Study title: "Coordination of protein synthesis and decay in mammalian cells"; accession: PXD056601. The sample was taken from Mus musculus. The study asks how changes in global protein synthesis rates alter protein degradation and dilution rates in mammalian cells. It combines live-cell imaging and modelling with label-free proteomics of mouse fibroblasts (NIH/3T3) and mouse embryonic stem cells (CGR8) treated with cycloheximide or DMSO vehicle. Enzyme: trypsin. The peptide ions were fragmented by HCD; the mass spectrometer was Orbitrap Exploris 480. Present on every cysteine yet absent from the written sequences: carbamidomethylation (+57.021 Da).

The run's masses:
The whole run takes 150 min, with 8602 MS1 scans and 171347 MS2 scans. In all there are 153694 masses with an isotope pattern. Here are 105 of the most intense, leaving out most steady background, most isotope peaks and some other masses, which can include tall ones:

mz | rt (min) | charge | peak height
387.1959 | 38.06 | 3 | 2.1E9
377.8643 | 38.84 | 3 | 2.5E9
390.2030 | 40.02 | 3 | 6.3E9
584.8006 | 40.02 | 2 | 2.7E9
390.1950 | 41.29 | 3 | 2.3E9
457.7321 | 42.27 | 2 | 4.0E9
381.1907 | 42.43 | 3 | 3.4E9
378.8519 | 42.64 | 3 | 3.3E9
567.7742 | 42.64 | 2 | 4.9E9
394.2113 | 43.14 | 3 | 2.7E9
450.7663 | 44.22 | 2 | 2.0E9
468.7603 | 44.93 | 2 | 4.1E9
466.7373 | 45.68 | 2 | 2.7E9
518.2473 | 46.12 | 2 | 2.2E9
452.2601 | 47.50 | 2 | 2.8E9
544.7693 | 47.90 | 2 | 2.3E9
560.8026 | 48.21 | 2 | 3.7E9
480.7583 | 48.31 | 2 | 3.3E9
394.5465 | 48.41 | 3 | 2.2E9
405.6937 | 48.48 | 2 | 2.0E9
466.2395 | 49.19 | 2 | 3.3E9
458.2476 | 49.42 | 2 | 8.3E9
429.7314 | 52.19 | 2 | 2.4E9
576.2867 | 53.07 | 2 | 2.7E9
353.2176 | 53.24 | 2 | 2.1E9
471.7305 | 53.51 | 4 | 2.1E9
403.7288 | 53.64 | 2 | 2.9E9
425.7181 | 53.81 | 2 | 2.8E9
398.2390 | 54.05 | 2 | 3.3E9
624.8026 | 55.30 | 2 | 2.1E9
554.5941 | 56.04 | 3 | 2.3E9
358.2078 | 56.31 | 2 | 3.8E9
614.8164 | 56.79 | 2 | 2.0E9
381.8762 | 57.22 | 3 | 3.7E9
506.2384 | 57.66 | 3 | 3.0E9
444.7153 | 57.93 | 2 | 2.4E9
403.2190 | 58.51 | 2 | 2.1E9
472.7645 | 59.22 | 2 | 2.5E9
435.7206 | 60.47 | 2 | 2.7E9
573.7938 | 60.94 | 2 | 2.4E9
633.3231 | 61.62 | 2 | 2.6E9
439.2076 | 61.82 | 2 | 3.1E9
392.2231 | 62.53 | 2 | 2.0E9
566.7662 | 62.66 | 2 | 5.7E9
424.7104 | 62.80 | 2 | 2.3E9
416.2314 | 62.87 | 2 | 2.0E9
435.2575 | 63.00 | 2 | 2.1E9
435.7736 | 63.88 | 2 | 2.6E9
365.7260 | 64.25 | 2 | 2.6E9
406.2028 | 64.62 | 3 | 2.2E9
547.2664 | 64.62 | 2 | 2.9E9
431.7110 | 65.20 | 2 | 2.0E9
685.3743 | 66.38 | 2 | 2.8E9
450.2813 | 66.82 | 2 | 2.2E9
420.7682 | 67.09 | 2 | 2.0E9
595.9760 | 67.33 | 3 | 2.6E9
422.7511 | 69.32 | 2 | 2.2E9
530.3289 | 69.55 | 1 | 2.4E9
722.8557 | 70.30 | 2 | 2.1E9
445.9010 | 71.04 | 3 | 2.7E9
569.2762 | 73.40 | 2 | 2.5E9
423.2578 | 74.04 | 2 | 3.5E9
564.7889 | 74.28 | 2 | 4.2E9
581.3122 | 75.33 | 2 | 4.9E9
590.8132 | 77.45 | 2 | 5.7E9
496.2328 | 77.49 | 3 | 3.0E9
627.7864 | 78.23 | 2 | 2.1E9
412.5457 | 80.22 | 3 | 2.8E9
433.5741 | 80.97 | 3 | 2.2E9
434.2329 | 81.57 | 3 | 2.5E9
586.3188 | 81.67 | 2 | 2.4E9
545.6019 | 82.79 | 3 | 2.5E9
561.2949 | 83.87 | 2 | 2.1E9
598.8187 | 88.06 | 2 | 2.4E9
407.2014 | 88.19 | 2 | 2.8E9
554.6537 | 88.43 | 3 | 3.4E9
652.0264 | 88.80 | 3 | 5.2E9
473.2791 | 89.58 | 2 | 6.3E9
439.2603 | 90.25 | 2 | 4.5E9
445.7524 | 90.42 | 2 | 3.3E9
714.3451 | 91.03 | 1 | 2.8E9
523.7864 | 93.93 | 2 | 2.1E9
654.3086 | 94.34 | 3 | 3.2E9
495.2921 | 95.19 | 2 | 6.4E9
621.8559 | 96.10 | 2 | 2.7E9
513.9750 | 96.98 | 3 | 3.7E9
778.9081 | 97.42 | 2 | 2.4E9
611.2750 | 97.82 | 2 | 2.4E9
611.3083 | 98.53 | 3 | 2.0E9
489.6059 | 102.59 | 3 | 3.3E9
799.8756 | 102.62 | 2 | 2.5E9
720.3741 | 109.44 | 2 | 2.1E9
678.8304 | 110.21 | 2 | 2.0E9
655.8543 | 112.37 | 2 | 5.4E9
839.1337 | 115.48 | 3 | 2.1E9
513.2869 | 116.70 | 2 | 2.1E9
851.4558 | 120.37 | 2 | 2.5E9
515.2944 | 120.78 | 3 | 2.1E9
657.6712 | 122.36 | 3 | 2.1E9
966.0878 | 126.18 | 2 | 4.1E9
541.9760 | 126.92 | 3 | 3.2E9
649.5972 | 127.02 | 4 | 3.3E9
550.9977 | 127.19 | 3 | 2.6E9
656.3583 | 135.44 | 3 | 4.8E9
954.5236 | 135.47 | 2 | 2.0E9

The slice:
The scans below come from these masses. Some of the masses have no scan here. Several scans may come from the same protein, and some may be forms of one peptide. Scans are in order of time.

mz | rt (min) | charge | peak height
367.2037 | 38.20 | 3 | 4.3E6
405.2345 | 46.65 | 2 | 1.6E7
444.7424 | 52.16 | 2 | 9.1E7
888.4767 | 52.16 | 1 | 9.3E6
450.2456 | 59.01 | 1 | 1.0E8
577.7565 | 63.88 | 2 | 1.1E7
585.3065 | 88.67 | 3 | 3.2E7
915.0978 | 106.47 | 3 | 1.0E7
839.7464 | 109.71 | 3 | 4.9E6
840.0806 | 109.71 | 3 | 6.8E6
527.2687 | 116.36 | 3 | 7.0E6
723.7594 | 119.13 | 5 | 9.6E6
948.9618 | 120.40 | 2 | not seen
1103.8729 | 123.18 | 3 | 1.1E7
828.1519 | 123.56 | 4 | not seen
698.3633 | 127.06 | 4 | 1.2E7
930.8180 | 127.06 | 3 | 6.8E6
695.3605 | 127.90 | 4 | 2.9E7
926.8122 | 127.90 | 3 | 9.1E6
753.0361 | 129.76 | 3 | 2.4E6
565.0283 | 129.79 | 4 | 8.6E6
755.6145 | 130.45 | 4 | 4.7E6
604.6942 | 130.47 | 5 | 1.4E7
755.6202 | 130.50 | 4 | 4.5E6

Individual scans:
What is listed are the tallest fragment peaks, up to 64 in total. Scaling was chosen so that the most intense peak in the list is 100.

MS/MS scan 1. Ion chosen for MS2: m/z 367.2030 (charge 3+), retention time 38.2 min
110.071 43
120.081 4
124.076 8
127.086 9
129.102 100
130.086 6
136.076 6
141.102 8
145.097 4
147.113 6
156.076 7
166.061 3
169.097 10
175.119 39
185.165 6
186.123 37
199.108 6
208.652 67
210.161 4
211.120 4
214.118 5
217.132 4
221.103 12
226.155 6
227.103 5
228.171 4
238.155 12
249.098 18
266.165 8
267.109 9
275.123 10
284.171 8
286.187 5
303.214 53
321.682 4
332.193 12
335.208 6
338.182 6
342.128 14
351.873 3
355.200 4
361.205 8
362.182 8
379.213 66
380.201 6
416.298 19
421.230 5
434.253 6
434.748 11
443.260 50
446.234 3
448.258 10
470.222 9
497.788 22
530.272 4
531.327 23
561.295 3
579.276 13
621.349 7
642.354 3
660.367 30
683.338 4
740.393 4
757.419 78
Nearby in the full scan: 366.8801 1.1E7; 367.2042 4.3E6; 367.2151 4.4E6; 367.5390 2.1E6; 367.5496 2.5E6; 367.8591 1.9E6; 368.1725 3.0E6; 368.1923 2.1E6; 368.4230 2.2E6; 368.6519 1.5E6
Call: EHLVSLHHK
Estimated probability: 0.90
Marked peaks: imm. H = 110.07, y1-H2O = 129.10, y1-NH3 = 130.09, y1 = 147.11, y3++ = 211.12, b2-H2O = 249.10, b2 = 267.11, y2 = 284.17, prec-H2O+++ = 361.21, b3-H2O = 362.18, y3 = 421.23, y5 = 621.35
Likely also present: NVKPEDIKR (3+, m/z 366.88): y1 = 175.12, b2 = 214.12, y2 = 303.21, y3 = 416.30, y4 = 531.33, y5 = 660.37, b6 = 683.34, y6 = 757.42

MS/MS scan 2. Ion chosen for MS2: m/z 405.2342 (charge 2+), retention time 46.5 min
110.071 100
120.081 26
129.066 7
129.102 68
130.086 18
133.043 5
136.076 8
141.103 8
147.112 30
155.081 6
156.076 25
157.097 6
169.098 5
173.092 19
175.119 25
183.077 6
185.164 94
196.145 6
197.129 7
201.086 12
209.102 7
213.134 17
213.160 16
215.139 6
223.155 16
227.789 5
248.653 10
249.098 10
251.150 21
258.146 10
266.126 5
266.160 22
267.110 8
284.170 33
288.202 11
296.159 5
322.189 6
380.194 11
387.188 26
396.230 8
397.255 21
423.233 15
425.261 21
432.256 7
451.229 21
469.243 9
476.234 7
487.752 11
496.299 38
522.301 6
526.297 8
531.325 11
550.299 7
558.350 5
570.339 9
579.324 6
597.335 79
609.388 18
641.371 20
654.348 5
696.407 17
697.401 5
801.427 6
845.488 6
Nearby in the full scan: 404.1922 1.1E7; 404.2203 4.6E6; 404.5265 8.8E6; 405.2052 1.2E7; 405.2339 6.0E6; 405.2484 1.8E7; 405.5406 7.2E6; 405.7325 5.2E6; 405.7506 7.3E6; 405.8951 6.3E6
Call: EALAHLR
Estimated probability: 0.99
Marked peaks: imm. H = 110.07, a2 = 173.09, y1 = 175.12, b2-H2O = 183.08, b2 = 201.09, y4++ = 248.65, y2 = 288.20, b3-H2O = 296.16, internal LAH = 322.19, prec-H2O++ = 396.23, y3 = 425.26, y4 = 496.30, y5 = 609.39

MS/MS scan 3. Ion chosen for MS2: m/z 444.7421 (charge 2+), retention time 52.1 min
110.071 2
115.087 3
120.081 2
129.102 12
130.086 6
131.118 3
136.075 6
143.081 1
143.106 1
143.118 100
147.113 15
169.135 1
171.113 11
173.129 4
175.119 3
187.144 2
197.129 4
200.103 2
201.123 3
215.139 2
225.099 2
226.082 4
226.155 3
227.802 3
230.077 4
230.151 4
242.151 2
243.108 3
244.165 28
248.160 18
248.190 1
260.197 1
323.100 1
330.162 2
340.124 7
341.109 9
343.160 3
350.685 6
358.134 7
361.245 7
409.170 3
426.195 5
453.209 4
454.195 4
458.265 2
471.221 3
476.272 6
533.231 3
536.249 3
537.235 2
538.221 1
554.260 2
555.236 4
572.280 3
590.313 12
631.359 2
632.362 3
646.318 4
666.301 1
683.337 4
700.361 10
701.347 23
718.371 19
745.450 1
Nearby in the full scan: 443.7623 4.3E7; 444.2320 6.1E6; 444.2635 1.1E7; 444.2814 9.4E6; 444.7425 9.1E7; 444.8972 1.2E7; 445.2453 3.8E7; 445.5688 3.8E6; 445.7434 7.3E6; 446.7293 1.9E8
Call: GIQNDLTK
Estimated probability: 0.99
Marked peaks: y1-H2O = 129.10, y1-NH3 = 130.09, a2 = 143.12, y1 = 147.11, b2 = 171.11, internal LT-CO = 187.14, internal LT-H2O = 197.13, internal LT = 215.14, internal ND = 230.08, y2-H2O = 230.15, internal IQ = 242.15, internal QN = 243.11, y2 = 248.16, internal NDL = 343.16, y6-H2O++ = 350.69, internal QND = 358.13, y3 = 361.25, y4-H2O = 458.27, internal IQND = 471.22, y4 = 476.27, y5 = 590.31, y6-H2O = 700.36, y6-NH3 = 701.35, y6 = 718.37

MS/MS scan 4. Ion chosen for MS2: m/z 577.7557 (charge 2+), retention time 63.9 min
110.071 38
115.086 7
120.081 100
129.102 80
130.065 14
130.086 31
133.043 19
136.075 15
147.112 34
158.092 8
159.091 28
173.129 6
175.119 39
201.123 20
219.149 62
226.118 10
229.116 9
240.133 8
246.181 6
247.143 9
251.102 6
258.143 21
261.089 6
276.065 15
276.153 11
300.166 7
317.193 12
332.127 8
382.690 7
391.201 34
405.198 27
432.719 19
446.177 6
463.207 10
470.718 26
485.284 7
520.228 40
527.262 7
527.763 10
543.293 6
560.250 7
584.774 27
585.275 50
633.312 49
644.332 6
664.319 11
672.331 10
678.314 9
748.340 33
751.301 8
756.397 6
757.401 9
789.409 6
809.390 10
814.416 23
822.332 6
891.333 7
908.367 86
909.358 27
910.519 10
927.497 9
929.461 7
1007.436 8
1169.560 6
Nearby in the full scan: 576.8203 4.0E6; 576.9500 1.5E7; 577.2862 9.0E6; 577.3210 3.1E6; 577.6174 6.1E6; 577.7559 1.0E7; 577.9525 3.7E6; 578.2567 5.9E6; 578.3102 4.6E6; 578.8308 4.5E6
Call: FVCDLGCQR
Estimated probability: 0.99
Marked peaks: imm. F = 120.08, imm. C(cam) = 133.04, y1-NH3 = 158.09, y1 = 175.12, a2 = 219.15, b2 = 247.14, y3-NH3 = 446.18, y3 = 463.21, y4 = 520.23, y5 = 633.31, y6 = 748.34, y7 = 908.37, y8 = 1007.44

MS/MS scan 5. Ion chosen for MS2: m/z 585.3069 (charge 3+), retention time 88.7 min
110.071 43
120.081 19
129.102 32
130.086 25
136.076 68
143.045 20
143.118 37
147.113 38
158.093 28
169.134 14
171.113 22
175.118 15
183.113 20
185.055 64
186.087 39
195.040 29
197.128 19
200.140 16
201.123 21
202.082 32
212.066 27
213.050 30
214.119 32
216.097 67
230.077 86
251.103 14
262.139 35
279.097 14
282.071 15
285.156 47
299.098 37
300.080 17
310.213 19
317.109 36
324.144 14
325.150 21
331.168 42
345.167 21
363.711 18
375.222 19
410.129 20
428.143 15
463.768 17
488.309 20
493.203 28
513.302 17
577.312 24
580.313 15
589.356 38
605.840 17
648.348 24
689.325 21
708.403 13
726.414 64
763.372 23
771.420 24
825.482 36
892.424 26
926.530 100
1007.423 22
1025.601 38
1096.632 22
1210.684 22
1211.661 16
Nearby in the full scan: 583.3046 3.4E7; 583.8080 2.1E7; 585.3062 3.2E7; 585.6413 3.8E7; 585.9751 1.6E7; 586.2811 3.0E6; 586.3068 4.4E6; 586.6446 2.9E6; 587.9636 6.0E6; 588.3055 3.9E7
Call: DNSQVNAVTVHTLLDK
Estimated probability: 0.99
Marked peaks: imm. H = 110.07, y1-H2O = 129.10, y1-NH3 = 130.09, internal AV-CO = 143.12, y1 = 147.11, internal NA-CO = 158.09, internal AV = 171.11, internal VT-H2O = 183.11, internal NA = 186.09, internal VT = 201.12, a2 = 202.08, b2-H2O = 212.07, b2-NH3 = 213.05, internal VN = 214.12, internal SQ = 216.10, b2 = 230.08, y2 = 262.14, internal VNA = 285.16, b3-H2O = 299.10, b3-NH3 = 300.08, b3 = 317.11, y6++ = 363.71, y3 = 375.22, b4-NH3 = 428.14, y8++ = 463.77, y4 = 488.31, y9++ = 513.30, y5 = 589.36, y11++ = 605.84, y6-H2O = 708.40, y6 = 726.41, y7 = 825.48, y8 = 926.53, y9 = 1025.60, y10 = 1096.63, y11 = 1210.68

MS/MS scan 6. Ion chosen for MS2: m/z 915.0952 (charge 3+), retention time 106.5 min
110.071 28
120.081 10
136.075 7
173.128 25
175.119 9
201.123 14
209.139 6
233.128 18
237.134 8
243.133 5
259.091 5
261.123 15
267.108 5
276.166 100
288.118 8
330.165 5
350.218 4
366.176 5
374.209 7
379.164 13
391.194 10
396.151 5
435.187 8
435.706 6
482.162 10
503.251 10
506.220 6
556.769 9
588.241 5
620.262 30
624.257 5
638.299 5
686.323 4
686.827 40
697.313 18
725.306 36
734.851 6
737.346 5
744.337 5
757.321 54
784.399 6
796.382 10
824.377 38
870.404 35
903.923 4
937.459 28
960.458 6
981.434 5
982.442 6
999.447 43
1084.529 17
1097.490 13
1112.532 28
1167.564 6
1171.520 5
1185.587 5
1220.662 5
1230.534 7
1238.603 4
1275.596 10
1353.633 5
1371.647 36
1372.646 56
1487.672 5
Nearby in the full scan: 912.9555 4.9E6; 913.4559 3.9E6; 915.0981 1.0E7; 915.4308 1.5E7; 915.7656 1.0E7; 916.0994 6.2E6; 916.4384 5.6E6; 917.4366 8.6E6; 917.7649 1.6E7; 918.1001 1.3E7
Call: unknown

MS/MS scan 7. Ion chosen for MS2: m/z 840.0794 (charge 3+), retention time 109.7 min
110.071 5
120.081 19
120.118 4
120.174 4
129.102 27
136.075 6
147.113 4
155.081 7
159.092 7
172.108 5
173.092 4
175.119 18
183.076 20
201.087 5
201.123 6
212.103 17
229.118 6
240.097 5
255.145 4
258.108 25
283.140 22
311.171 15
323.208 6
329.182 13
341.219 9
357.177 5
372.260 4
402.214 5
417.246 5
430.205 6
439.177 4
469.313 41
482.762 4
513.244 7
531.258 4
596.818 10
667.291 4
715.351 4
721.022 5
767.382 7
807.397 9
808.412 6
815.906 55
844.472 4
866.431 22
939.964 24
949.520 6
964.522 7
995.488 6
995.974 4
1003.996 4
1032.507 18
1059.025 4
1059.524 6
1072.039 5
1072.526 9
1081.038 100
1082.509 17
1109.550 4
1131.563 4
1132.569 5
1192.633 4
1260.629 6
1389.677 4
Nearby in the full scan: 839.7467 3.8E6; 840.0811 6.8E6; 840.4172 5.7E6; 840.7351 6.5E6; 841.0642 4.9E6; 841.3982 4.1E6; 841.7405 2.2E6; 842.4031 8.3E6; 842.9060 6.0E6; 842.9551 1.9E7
Call: EAGVPGQFTPPEDLDRVYELER as its M+1 isotope
Estimated probability: 0.99
Marked peaks: imm. F = 120.08, imm. Y = 136.08, internal PG = 155.08, a2 = 173.09, y1 = 175.12, b2-H2O = 183.08, b2 = 201.09, internal DL-CO = 201.12, internal DL = 229.12, b3-H2O = 240.10, b3 = 258.11, internal PGQ = 283.14, internal GVPG = 311.17, a4 = 329.18, b4 = 357.18, y3 = 417.25, internal PGQF = 430.21, y7++ = 482.76, internal PGQFT = 531.26, y9++ = 596.82, internal PPEDLD = 667.29, y12++ = 767.38, y13-NH3++ = 807.40, y13++ = 815.91, y14++ = 866.43, y15++ = 939.96, y7 = 964.52, y16-NH3++ = 995.49, y16++ = 1004.00, y17++ = 1032.51, y18-NH3++ = 1072.53, y18++ = 1081.04, y9 = 1192.63

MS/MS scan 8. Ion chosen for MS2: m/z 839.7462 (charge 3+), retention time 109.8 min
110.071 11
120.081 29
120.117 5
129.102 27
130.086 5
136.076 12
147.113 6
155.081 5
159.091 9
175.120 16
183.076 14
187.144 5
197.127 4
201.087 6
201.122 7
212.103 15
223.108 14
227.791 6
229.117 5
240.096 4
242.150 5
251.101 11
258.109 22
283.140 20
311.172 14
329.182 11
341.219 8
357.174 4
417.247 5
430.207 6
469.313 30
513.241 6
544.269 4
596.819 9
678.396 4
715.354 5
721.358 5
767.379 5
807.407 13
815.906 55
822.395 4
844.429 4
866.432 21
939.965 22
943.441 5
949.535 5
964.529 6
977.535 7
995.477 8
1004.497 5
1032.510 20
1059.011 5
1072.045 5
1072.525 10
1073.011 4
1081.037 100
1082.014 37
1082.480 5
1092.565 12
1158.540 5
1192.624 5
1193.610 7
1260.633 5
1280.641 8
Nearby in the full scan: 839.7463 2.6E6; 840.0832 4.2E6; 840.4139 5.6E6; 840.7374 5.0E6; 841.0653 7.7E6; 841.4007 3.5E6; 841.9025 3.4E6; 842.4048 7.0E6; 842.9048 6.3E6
Call: EAGVPGQFTPPEDLDRVYELER
Estimated probability: 0.99
Marked peaks: imm. F = 120.08, imm. Y = 136.08, internal PG = 155.08, y1 = 175.12, b2-H2O = 183.08, internal VP = 197.13, b2 = 201.09, internal DL-CO = 201.12, internal DL = 229.12, b3-H2O = 240.10, b3 = 258.11, internal PGQ = 283.14, internal GVPG = 311.17, a4 = 329.18, b4 = 357.17, y3 = 417.25, internal PGQF = 430.21, y9++ = 596.82, y12++ = 767.38, y13-NH3++ = 807.41, y13++ = 815.91, y14++ = 866.43, y15++ = 939.97, y7 = 964.53, y16-NH3++ = 995.48, y17++ = 1032.51, y18-H2O++ = 1072.05, y18-NH3++ = 1072.53, y18++ = 1081.04, y9 = 1192.62

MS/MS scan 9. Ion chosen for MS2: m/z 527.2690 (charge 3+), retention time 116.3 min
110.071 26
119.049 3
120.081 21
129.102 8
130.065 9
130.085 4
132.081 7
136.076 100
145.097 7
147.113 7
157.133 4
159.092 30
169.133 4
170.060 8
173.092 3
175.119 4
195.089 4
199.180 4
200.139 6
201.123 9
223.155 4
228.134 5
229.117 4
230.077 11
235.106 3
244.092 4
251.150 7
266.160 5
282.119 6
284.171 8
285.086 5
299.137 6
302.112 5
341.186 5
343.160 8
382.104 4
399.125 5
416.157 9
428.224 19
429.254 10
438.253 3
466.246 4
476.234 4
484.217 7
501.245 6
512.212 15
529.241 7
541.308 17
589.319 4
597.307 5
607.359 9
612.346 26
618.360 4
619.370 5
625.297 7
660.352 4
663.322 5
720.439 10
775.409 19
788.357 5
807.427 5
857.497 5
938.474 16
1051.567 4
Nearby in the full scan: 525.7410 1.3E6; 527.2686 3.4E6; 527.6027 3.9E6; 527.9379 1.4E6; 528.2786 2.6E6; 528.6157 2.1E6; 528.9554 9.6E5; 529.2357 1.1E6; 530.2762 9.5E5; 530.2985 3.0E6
Call: WDNLIYYALSGHK
Estimated probability: 0.99
Marked peaks: imm. H = 110.07, y1-H2O = 129.10, y1-NH3 = 130.09, imm. Y = 136.08, y1 = 147.11, imm. W = 159.09, internal GH = 195.09, internal NL-CO = 200.14, internal LS = 201.12, internal NL = 228.13, internal DN = 230.08, internal YA = 235.11, y2-H2O = 266.16, internal SGH = 282.12, y2 = 284.17, b2 = 302.11, internal DNL = 343.16, b3 = 416.16, y4 = 428.22, a4 = 501.25, b4-NH3 = 512.21, b4 = 529.24, y5 = 541.31, y6 = 612.35, b5-NH3 = 625.30, y7 = 775.41, b6-NH3 = 788.36, y8 = 938.47

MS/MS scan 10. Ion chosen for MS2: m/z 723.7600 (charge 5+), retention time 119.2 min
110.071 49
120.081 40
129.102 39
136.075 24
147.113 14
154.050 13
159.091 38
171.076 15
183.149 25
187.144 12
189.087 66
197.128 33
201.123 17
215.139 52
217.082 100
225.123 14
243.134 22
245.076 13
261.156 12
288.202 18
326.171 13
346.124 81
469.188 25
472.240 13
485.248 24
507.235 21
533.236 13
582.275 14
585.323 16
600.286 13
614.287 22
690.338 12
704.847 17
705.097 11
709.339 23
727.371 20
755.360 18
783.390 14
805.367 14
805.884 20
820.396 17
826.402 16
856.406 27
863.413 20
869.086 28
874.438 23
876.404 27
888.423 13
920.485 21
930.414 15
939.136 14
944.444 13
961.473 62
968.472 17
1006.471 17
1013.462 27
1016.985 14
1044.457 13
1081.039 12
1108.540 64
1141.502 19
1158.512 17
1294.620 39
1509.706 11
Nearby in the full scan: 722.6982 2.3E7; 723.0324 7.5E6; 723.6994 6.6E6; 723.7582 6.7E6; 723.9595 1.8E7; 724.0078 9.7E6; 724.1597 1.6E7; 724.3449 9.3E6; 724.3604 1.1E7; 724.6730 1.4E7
Call: ELEDLLSPLEESVKEQSGTIYLQHADEEREK
Estimated probability: 0.90
Marked peaks: imm. H = 110.07, y1-H2O = 129.10, imm. Y = 136.08, y1 = 147.11, a2 = 215.14, b2-H2O = 225.12, b2 = 243.13, internal EES = 346.12, b4-H2O = 469.19, y8++ = 507.24, b5-H2O = 582.28, b5 = 600.29, y5 = 690.34, y11++ = 709.34, b14-NH3++ = 783.39, y6 = 805.37, y22+++ = 869.09, y7 = 876.40, y15++ = 888.42, y24+++ = 939.14, y8 = 1013.46, y17++ = 1016.99, y18++ = 1081.04, y9 = 1141.50, y22-NH3++ = 1294.62

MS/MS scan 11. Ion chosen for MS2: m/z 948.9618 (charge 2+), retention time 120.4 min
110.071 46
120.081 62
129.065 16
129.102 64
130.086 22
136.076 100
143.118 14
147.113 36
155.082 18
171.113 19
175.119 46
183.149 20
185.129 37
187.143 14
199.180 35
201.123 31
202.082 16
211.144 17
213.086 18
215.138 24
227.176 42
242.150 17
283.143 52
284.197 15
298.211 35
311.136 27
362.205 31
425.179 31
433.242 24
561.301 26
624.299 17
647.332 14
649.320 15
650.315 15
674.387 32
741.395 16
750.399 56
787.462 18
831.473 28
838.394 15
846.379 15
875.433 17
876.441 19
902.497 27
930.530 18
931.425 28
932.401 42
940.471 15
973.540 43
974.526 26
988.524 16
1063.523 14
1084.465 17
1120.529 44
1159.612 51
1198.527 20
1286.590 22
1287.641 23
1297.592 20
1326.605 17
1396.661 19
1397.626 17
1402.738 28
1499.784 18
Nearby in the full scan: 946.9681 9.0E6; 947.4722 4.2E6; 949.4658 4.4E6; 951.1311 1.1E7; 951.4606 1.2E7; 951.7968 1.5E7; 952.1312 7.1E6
Call: YFNANQWADILQASGAK
Estimated probability: 0.99
Marked peaks: imm. F = 120.08, y1-H2O = 129.10, y1-NH3 = 130.09, imm. Y = 136.08, y1 = 147.11, y2-NH3 = 201.12, a2 = 283.14, b2 = 311.14, y4 = 362.21, b3 = 425.18, y5 = 433.24, y6 = 561.30, y7 = 674.39, y8 = 787.46, y9 = 902.50, y10 = 973.54, y11 = 1159.61

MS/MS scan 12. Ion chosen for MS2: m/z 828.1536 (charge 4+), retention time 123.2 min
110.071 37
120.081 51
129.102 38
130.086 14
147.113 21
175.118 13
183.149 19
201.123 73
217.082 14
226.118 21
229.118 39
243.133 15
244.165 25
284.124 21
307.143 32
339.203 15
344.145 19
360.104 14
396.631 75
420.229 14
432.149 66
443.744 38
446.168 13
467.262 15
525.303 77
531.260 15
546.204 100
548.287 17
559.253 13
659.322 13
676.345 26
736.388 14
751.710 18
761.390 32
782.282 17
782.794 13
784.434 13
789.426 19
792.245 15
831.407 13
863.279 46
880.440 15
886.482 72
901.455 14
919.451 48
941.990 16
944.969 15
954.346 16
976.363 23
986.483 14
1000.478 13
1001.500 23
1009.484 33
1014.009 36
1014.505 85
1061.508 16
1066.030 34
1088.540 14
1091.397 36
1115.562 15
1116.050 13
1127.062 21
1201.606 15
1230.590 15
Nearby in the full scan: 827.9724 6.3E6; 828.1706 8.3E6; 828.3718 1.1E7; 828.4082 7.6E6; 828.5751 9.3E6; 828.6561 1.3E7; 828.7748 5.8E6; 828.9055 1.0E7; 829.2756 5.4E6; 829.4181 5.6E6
Call: MAQDLKDIIEHLNMAGGPADTSDPLQQICK
Estimated probability: 0.90
Marked peaks: imm. H = 110.07, y1-H2O = 129.10, y1-NH3 = 130.09, y1 = 147.11, internal GPA = 226.12, internal PAD = 284.12, y2 = 307.14, internal PLQ = 339.20, y3 = 420.23, y7++ = 443.74, b4 = 446.17, internal PLQQ = 467.26, y4-NH3 = 531.26, y4 = 548.29, b5 = 559.25, y5-NH3 = 659.32, y5 = 676.35, b13++ = 761.39, y6 = 789.43, y7 = 886.48, b17++ = 919.45, y8 = 1001.50, y9 = 1088.54

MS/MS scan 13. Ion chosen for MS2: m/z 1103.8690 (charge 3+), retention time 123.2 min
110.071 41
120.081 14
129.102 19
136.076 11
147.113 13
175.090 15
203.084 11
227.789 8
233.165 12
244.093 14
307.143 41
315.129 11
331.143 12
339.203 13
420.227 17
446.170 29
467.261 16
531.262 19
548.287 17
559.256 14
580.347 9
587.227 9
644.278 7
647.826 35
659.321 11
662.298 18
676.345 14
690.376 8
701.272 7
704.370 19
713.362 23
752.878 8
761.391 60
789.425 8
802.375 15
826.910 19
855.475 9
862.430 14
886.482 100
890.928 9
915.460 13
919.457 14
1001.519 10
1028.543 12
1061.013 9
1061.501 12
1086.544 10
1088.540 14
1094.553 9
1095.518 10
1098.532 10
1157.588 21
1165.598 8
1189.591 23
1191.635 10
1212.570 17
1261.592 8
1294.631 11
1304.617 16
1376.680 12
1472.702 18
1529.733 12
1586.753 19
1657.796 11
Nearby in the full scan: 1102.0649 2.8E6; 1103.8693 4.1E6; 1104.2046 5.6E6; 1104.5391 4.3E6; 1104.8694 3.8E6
The same neutral mass as scan 12, in a different charge state and at about the same time. Shared peaks include scan 12's y2, y3, y4, y5, y6, y7, y8 and y9.
Call: MAQDLKDIIEHLNMAGGPADTSDPLQQICK
Estimated probability: 0.99
Marked peaks: imm. H = 110.07, y1-H2O = 129.10, y1 = 147.11, a2 = 175.09, b2 = 203.08, internal QD = 244.09, y2 = 307.14, internal AQD = 315.13, b3 = 331.14, internal PLQ = 339.20, y3 = 420.23, b4 = 446.17, internal PLQQ = 467.26, y4-NH3 = 531.26, y4 = 548.29, b5 = 559.26, internal PLQQI = 580.35, internal PADTSD = 587.23, b11++ = 647.83, y5-NH3 = 659.32, y5 = 676.35, b12++ = 704.37, b13-NH3++ = 752.88, b13++ = 761.39, y6 = 789.43, b7 = 802.38, b14++ = 826.91, b15++ = 862.43, y7 = 886.48, b8 = 915.46, b17++ = 919.46, y8 = 1001.52, b9 = 1028.54, b20++ = 1061.01, y9 = 1088.54, b10 = 1157.59, y10 = 1189.59, b23++ = 1212.57, y11 = 1304.62, y13 = 1472.70, y14 = 1529.73, y15 = 1586.75, y16 = 1657.80

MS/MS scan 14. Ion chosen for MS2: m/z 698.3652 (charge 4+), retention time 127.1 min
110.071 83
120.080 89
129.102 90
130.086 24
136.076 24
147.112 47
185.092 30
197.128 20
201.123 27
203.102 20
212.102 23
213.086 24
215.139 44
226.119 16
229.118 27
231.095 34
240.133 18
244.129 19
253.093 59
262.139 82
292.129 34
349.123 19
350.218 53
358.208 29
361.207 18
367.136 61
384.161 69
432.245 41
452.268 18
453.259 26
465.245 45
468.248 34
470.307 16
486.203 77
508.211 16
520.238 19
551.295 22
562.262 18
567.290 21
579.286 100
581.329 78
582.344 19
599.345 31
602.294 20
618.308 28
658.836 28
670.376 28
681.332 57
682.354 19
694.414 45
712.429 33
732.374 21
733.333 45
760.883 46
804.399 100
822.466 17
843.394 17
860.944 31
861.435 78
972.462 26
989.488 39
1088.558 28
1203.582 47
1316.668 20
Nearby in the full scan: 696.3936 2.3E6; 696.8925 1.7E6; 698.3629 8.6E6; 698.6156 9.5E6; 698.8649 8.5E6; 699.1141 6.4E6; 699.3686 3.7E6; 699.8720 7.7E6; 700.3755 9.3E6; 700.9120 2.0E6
Call: ELKDLLQTELSGFLDVQKDADAVDK
Estimated probability: 0.99
Marked peaks: imm. F = 120.08, y1-H2O = 129.10, y1-NH3 = 130.09, y1 = 147.11, internal LS = 201.12, a2 = 215.14, internal DL = 229.12, y2-H2O = 244.13, y2 = 262.14, internal SGF = 292.13, y3 = 361.21, y4 = 432.25, b4-H2O = 468.25, b5-H2O = 581.33, b5 = 599.35, y11++ = 602.29, y6 = 618.31, y12++ = 658.84, b6-H2O = 694.41, b6 = 712.43, y13++ = 732.37, y7 = 733.33, y14++ = 760.88, y15++ = 804.40, b7-H2O = 822.47, y16++ = 860.94, y8 = 861.44, y9-NH3 = 972.46, y9 = 989.49, y10 = 1088.56, y11 = 1203.58, y12 = 1316.67

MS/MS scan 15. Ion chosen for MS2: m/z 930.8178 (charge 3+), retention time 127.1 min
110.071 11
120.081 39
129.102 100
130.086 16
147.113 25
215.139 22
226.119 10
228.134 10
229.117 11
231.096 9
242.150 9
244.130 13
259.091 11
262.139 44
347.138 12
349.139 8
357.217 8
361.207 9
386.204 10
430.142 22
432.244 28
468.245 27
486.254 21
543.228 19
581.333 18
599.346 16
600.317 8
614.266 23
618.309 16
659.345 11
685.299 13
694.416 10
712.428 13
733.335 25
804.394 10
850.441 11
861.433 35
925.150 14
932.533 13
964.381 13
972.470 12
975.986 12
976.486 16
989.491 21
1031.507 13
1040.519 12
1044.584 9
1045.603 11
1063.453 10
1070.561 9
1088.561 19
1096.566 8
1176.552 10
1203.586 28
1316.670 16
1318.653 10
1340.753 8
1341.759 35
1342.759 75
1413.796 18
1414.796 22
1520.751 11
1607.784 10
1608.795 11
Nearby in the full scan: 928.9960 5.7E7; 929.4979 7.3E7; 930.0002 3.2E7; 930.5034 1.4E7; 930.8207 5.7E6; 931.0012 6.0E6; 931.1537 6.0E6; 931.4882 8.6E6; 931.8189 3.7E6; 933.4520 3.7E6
Same neutral mass as scan 14, at another charge and at about the same time. Recurring here: that scan's y6, y7, y8, y9, y10, y11, y12 and y15++.
Call: ELKDLLQTELSGFLDVQKDADAVDK
Estimated probability: 0.99
Marked peaks: imm. F = 120.08, y1-H2O = 129.10, y1-NH3 = 130.09, y1 = 147.11, a2 = 215.14, internal VQ = 228.13, internal DL = 229.12, internal TE = 231.10, internal LQ = 242.15, y2-H2O = 244.13, y2 = 262.14, y3 = 361.21, y4 = 432.24, b4-H2O = 468.25, b4 = 486.25, b5-H2O = 581.33, b5 = 599.35, y6 = 618.31, b6-H2O = 694.42, b6 = 712.43, y7 = 733.34, y15++ = 804.39, y8 = 861.43, prec-NH3+++ = 925.15, y9-NH3 = 972.47, y18++ = 975.99, y18++ iso1 = 976.49, y9 = 989.49, y19-NH3++ = 1031.51, b9 = 1070.56, y10 = 1088.56, y20++ = 1096.57, y11 = 1203.59, y12 = 1316.67, y14 = 1520.75, y15 = 1607.78, y15 iso1 = 1608.80

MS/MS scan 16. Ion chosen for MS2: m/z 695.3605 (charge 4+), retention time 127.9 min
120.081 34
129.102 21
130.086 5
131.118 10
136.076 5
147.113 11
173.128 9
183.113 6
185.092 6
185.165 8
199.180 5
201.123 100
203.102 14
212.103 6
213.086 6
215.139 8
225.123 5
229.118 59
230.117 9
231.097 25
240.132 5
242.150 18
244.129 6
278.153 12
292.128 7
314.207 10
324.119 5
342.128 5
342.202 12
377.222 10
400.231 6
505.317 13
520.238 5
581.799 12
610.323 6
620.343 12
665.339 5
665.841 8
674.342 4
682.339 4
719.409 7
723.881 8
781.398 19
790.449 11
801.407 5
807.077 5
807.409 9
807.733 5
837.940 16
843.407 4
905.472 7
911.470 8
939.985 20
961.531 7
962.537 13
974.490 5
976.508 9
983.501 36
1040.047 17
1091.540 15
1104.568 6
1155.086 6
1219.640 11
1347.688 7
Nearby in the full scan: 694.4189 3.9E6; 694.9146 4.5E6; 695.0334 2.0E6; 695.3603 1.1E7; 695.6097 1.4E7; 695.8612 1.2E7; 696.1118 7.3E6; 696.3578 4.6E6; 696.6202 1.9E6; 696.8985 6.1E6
Call: DLLQTELSGFLDVQKDADAVDKVMK
Estimated probability: 0.99
Marked peaks: imm. F = 120.08, y1-H2O = 129.10, y1-NH3 = 130.09, y1 = 147.11, a2 = 201.12, internal TE-CO = 203.10, internal TE-H2O = 213.09, b2 = 229.12, internal TE = 231.10, internal LQ = 242.15, internal KD = 244.13, y2 = 278.15, internal SGF = 292.13, a3 = 314.21, b3 = 342.20, y3 = 377.22, y4 = 505.32, y11++ = 610.32, y5 = 620.34, y12-H2O++ = 665.34, y12-NH3++ = 665.84, b6-H2O = 682.34, y6 = 719.41, y13++ = 723.88, y14++ = 781.40, y7 = 790.45, b22+++ = 801.41, y15++ = 837.94, y8 = 905.47, y16++ = 911.47, y17++ = 939.99, y18-H2O++ = 974.49, y9 = 976.51, y18++ = 983.50, y19++ = 1040.05, y10 = 1091.54, y21++ = 1155.09, y11 = 1219.64, y12 = 1347.69

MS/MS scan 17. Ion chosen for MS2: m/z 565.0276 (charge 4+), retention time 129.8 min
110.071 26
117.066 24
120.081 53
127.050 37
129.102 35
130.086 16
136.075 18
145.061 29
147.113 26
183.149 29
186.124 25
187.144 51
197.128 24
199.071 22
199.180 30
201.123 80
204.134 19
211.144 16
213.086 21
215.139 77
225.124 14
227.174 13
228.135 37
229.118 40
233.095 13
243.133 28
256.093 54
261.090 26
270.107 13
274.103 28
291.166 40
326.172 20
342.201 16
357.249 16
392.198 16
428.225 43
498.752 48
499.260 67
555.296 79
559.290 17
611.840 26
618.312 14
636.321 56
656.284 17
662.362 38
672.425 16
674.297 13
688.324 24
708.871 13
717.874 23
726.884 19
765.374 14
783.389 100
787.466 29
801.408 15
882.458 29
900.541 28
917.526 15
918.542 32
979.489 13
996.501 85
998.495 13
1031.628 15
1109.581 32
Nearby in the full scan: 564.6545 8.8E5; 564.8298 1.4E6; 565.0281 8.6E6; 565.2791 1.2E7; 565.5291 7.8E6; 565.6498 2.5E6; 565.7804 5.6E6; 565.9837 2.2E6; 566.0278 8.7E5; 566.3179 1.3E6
Call: GSELESAMETLINVFHAHSGK
Estimated probability: 0.99
Marked peaks: imm. H = 110.07, a2 = 117.07, imm. F = 120.08, b2-H2O = 127.05, y1-H2O = 129.10, y1-NH3 = 130.09, b2 = 145.06, y1 = 147.11, y2-H2O = 186.12, internal TL-CO = 187.14, internal TL-H2O = 197.13, internal LI-CO = 199.18, y2 = 204.13, internal TL = 215.14, internal EL-H2O = 225.12, internal LI = 227.17, internal IN = 228.14, internal ME-CO = 233.10, internal EL = 243.13, b3-H2O = 256.09, internal ME = 261.09, b3 = 274.10, y3 = 291.17, y7++ = 392.20, y4 = 428.23, y9++ = 498.75, y5 = 499.26, y10++ = 555.30, y11++ = 611.84, y6-H2O = 618.31, y6 = 636.32, b7-H2O = 656.28, y12++ = 662.36, b7 = 674.30, y13-H2O++ = 717.87, y13++ = 726.88, y7-H2O = 765.37, y7 = 783.39, y8 = 882.46, y9 = 996.50, y10 = 1109.58

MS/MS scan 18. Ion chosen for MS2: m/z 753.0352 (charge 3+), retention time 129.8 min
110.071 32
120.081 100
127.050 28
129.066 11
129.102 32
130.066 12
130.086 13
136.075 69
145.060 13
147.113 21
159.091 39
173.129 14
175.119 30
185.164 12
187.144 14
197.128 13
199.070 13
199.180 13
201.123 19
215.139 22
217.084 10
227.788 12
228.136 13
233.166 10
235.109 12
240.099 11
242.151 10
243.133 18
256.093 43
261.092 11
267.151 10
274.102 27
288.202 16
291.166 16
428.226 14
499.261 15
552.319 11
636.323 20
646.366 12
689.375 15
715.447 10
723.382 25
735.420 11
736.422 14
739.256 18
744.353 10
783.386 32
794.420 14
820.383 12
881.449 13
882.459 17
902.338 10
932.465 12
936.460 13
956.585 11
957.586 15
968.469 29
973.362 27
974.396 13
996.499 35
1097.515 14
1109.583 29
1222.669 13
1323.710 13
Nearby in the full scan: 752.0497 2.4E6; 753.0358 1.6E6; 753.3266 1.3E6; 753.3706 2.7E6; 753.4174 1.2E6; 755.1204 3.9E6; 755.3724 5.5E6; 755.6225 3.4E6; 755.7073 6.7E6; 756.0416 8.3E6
Same neutral mass as scan 17, in a different charge state and at about the same time. Recurring here: scan 17's y3, y4, y5, y6, y7, y8, y9 and y10.
Call: GSELESAMETLINVFHAHSGK
Estimated probability: 0.99
Marked peaks: imm. H = 110.07, imm. F = 120.08, b2-H2O = 127.05, y1-H2O = 129.10, y1-NH3 = 130.09, b2 = 145.06, y1 = 147.11, b3-H2O = 256.09, b3 = 274.10, y3 = 291.17, y4 = 428.23, y5 = 499.26, y6 = 636.32, y7 = 783.39, y8 = 882.46, y9 = 996.50, y10 = 1109.58, y11 = 1222.67, y12 = 1323.71

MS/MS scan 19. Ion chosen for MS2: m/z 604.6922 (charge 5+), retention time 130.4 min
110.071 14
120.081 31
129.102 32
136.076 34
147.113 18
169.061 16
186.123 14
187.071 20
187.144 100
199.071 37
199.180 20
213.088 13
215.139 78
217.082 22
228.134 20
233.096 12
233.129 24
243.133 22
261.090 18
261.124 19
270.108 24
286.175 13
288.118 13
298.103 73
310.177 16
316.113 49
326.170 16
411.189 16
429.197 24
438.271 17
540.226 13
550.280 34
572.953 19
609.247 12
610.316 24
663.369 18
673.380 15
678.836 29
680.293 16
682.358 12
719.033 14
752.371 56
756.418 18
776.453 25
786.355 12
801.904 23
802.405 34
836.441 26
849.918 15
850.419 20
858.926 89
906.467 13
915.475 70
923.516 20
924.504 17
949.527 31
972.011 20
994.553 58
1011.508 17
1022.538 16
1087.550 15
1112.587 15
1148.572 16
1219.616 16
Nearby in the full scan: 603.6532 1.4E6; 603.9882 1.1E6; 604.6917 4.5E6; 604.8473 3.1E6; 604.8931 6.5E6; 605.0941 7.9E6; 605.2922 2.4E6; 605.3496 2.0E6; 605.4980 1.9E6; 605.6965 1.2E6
Call: [+42.0106]-GSELESAMETLINVFHAHSGKEGDKYK
Estimated probability: 0.99
Marked peaks: imm. H = 110.07, imm. F = 120.08, y1-H2O = 129.10, imm. Y = 136.08, y1 = 147.11, b2-H2O = 169.06, internal GK = 186.12, b2 = 187.07, internal SE-H2O = 199.07, internal SE = 217.08, internal IN = 228.13, internal ME-CO = 233.10, internal EL = 243.13, internal ME = 261.09, a3 = 288.12, b3-H2O = 298.10, y2 = 310.18, b3 = 316.11, b4-H2O = 411.19, b4 = 429.20, y3 = 438.27, b5-H2O = 540.23, y15+++ = 572.95, y5 = 610.32, y12++ = 678.84, y13++ = 752.37, y14++ = 801.90, y14++ iso1 = 802.41, y15-H2O++ = 849.92, y15-H2O++ iso1 = 850.42, y15++ = 858.93, y8-H2O = 906.47, y16++ = 915.48, y17++ = 972.01, y9 = 1011.51, y18++ = 1022.54, y10 = 1148.57, y11 = 1219.62
Likely also present: TIAFLLPMFR (2+, m/z 604.85): b2 = 215.14, b3 = 286.18, y4 = 550.28, y5 = 663.37, y6 = 776.45, y7 = 923.52, y8 = 994.55

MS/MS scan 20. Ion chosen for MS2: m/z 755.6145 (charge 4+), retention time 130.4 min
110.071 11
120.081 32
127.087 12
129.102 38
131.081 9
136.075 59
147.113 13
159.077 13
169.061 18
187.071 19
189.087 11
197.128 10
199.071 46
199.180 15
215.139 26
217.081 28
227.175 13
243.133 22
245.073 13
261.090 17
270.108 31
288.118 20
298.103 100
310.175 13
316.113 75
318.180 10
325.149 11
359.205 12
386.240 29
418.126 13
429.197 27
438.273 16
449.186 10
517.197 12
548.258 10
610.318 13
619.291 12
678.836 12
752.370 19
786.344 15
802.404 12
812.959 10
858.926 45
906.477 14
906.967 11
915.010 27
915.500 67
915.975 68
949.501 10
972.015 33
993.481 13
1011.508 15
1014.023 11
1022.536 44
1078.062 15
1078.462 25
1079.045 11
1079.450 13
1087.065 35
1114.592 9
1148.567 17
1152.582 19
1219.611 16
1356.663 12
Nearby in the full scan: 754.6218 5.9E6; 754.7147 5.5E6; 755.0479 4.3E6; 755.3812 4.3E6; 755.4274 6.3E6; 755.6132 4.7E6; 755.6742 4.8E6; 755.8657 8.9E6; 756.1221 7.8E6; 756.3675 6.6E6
The same neutral mass as scan 19, in a different charge state and at about the same time. The peaks in common include that scan's y9, y10, y11, y12++, y13++, y15++, y17++ and y18++.
Call: [+42.0106]-GSELESAMETLINVFHAHSGKEGDKYK
Estimated probability: 0.99
Marked peaks: imm. H = 110.07, imm. F = 120.08, y1-H2O = 129.10, imm. Y = 136.08, y1 = 147.11, a2 = 159.08, b2-H2O = 169.06, b2 = 187.07, internal SE-CO = 189.09, internal TL-H2O = 197.13, internal SE-H2O = 199.07, internal LI-CO = 199.18, internal TL = 215.14, internal SE = 217.08, internal LI = 227.18, internal EL = 243.13, internal ME = 261.09, a3 = 288.12, b3-H2O = 298.10, y2 = 310.18, b3 = 316.11, b4 = 429.20, y3 = 438.27, y5 = 610.32, y12++ = 678.84, y13++ = 752.37, y15++ = 858.93, y8-H2O = 906.48, y17++ = 972.02, y9 = 1011.51, y18-NH3++ = 1014.02, y18++ = 1022.54, y19-H2O++ = 1078.06, y19++ = 1087.07, y10 = 1148.57, y20++ = 1152.58, y11 = 1219.61, y12 = 1356.66

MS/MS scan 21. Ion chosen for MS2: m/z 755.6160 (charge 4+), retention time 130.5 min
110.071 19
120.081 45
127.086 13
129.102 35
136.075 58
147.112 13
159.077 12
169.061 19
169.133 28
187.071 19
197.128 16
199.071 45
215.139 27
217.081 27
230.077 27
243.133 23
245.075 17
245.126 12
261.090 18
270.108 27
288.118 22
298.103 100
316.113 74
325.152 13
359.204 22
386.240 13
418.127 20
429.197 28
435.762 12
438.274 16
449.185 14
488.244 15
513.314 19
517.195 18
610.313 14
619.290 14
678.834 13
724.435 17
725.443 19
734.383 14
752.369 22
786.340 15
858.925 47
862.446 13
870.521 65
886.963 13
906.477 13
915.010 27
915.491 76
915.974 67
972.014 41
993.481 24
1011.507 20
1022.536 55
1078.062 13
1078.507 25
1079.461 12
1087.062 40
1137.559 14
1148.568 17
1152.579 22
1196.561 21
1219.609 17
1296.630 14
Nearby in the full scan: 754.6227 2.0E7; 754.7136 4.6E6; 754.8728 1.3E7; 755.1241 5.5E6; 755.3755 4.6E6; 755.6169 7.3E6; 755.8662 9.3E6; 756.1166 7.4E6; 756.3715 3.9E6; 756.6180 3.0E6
The same precursor as scan 20 and at about the same time. Shared peaks include that scan's y11, y12++, y13++, y15++, y17++, y18++, y19++ and y20++.
Call: [+42.0106]-GSELESAMETLINVFHAHSGKEGDKYK
Estimated probability: 0.99
Marked peaks: imm. H = 110.07, imm. F = 120.08, y1-H2O = 129.10, imm. Y = 136.08, y1 = 147.11, a2 = 159.08, b2-H2O = 169.06, b2 = 187.07, internal TL-H2O = 197.13, internal SE-H2O = 199.07, internal TL = 215.14, internal SE = 217.08, internal EL = 243.13, internal ME = 261.09, a3 = 288.12, b3-H2O = 298.10, b3 = 316.11, b4 = 429.20, y3 = 438.27, y5 = 610.31, y12++ = 678.83, y13++ = 752.37, y15++ = 858.93, y8-H2O = 906.48, y17++ = 972.01, y9 = 1011.51, y18++ = 1022.54, y19-H2O++ = 1078.06, y19++ = 1087.06, y10 = 1148.57, y20++ = 1152.58, b22-H2O++ = 1196.56, y11 = 1219.61

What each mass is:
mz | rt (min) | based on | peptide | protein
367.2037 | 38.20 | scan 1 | EHLVSLHHK | Zfyve26
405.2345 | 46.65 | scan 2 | EALAHLR | Dph2
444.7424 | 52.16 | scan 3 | GIQNDLTK | Cavin2
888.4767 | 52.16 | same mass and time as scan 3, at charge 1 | GIQNDLTK | Cavin2
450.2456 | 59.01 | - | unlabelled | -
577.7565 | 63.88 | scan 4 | FVCDLGCQR | Dph2
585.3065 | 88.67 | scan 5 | DNSQVNAVTVHTLLDK | Cavin2
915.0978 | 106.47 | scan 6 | unlabelled | -
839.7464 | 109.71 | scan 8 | EAGVPGQFTPPEDLDRVYELER | Dph2
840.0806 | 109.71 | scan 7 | EAGVPGQFTPPEDLDRVYELER as its M+1 isotope | Dph2
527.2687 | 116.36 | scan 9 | WDNLIYYALSGHK | Pwp2
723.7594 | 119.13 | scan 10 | ELEDLLSPLEESVKEQSGTIYLQHADEEREK | Nup62
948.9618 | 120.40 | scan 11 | YFNANQWADILQASGAK | Fuca2
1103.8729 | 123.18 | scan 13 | MAQDLKDIIEHLNMAGGPADTSDPLQQICK | Nup62
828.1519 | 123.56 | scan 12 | MAQDLKDIIEHLNMAGGPADTSDPLQQICK | Nup62
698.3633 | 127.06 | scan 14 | ELKDLLQTELSGFLDVQKDADAVDK | S100a1
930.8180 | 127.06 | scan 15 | ELKDLLQTELSGFLDVQKDADAVDK | S100a1
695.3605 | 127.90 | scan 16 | DLLQTELSGFLDVQKDADAVDKVMK | S100a1
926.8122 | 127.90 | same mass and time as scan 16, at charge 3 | DLLQTELSGFLDVQKDADAVDKVMK | S100a1
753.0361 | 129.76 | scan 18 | GSELESAMETLINVFHAHSGK | S100a1
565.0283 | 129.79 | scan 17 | GSELESAMETLINVFHAHSGK | S100a1
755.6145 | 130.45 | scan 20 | [+42.0106]-GSELESAMETLINVFHAHSGKEGDKYK | S100a1
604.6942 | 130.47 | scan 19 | [+42.0106]-GSELESAMETLINVFHAHSGKEGDKYK | S100a1
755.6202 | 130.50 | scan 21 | [+42.0106]-GSELESAMETLINVFHAHSGKEGDKYK | S100a1

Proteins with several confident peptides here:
- Scans 2, 4, 7 and 8: 3 peptides of 2-(3-amino-3-carboxypropyl)histidine synthase subunit 2 (Dph2, Q9CR25). These scans cover residues 16-37, 41-49 and 298-304 of its 489 residues.
- Scans 3 and 5: 2 peptides of Caveolae-associated protein 2 (Cavin2, Q63918). These scans cover residues 49-64 and 92-99 of its 418 residues.
- Scans 10, 12 and 13: 2 peptides of Nuclear pore glycoprotein p62 (Nup62, Q63850). These scans cover residues 406-436 and 451-480 of its 526 residues.
- Scans 14, 15, 16, 17, 18, 19, 20 and 21: 4 peptides of Protein S100 (S100a1, Q91V77). These scans cover residues 2-28 and 33-60 of its 94 residues.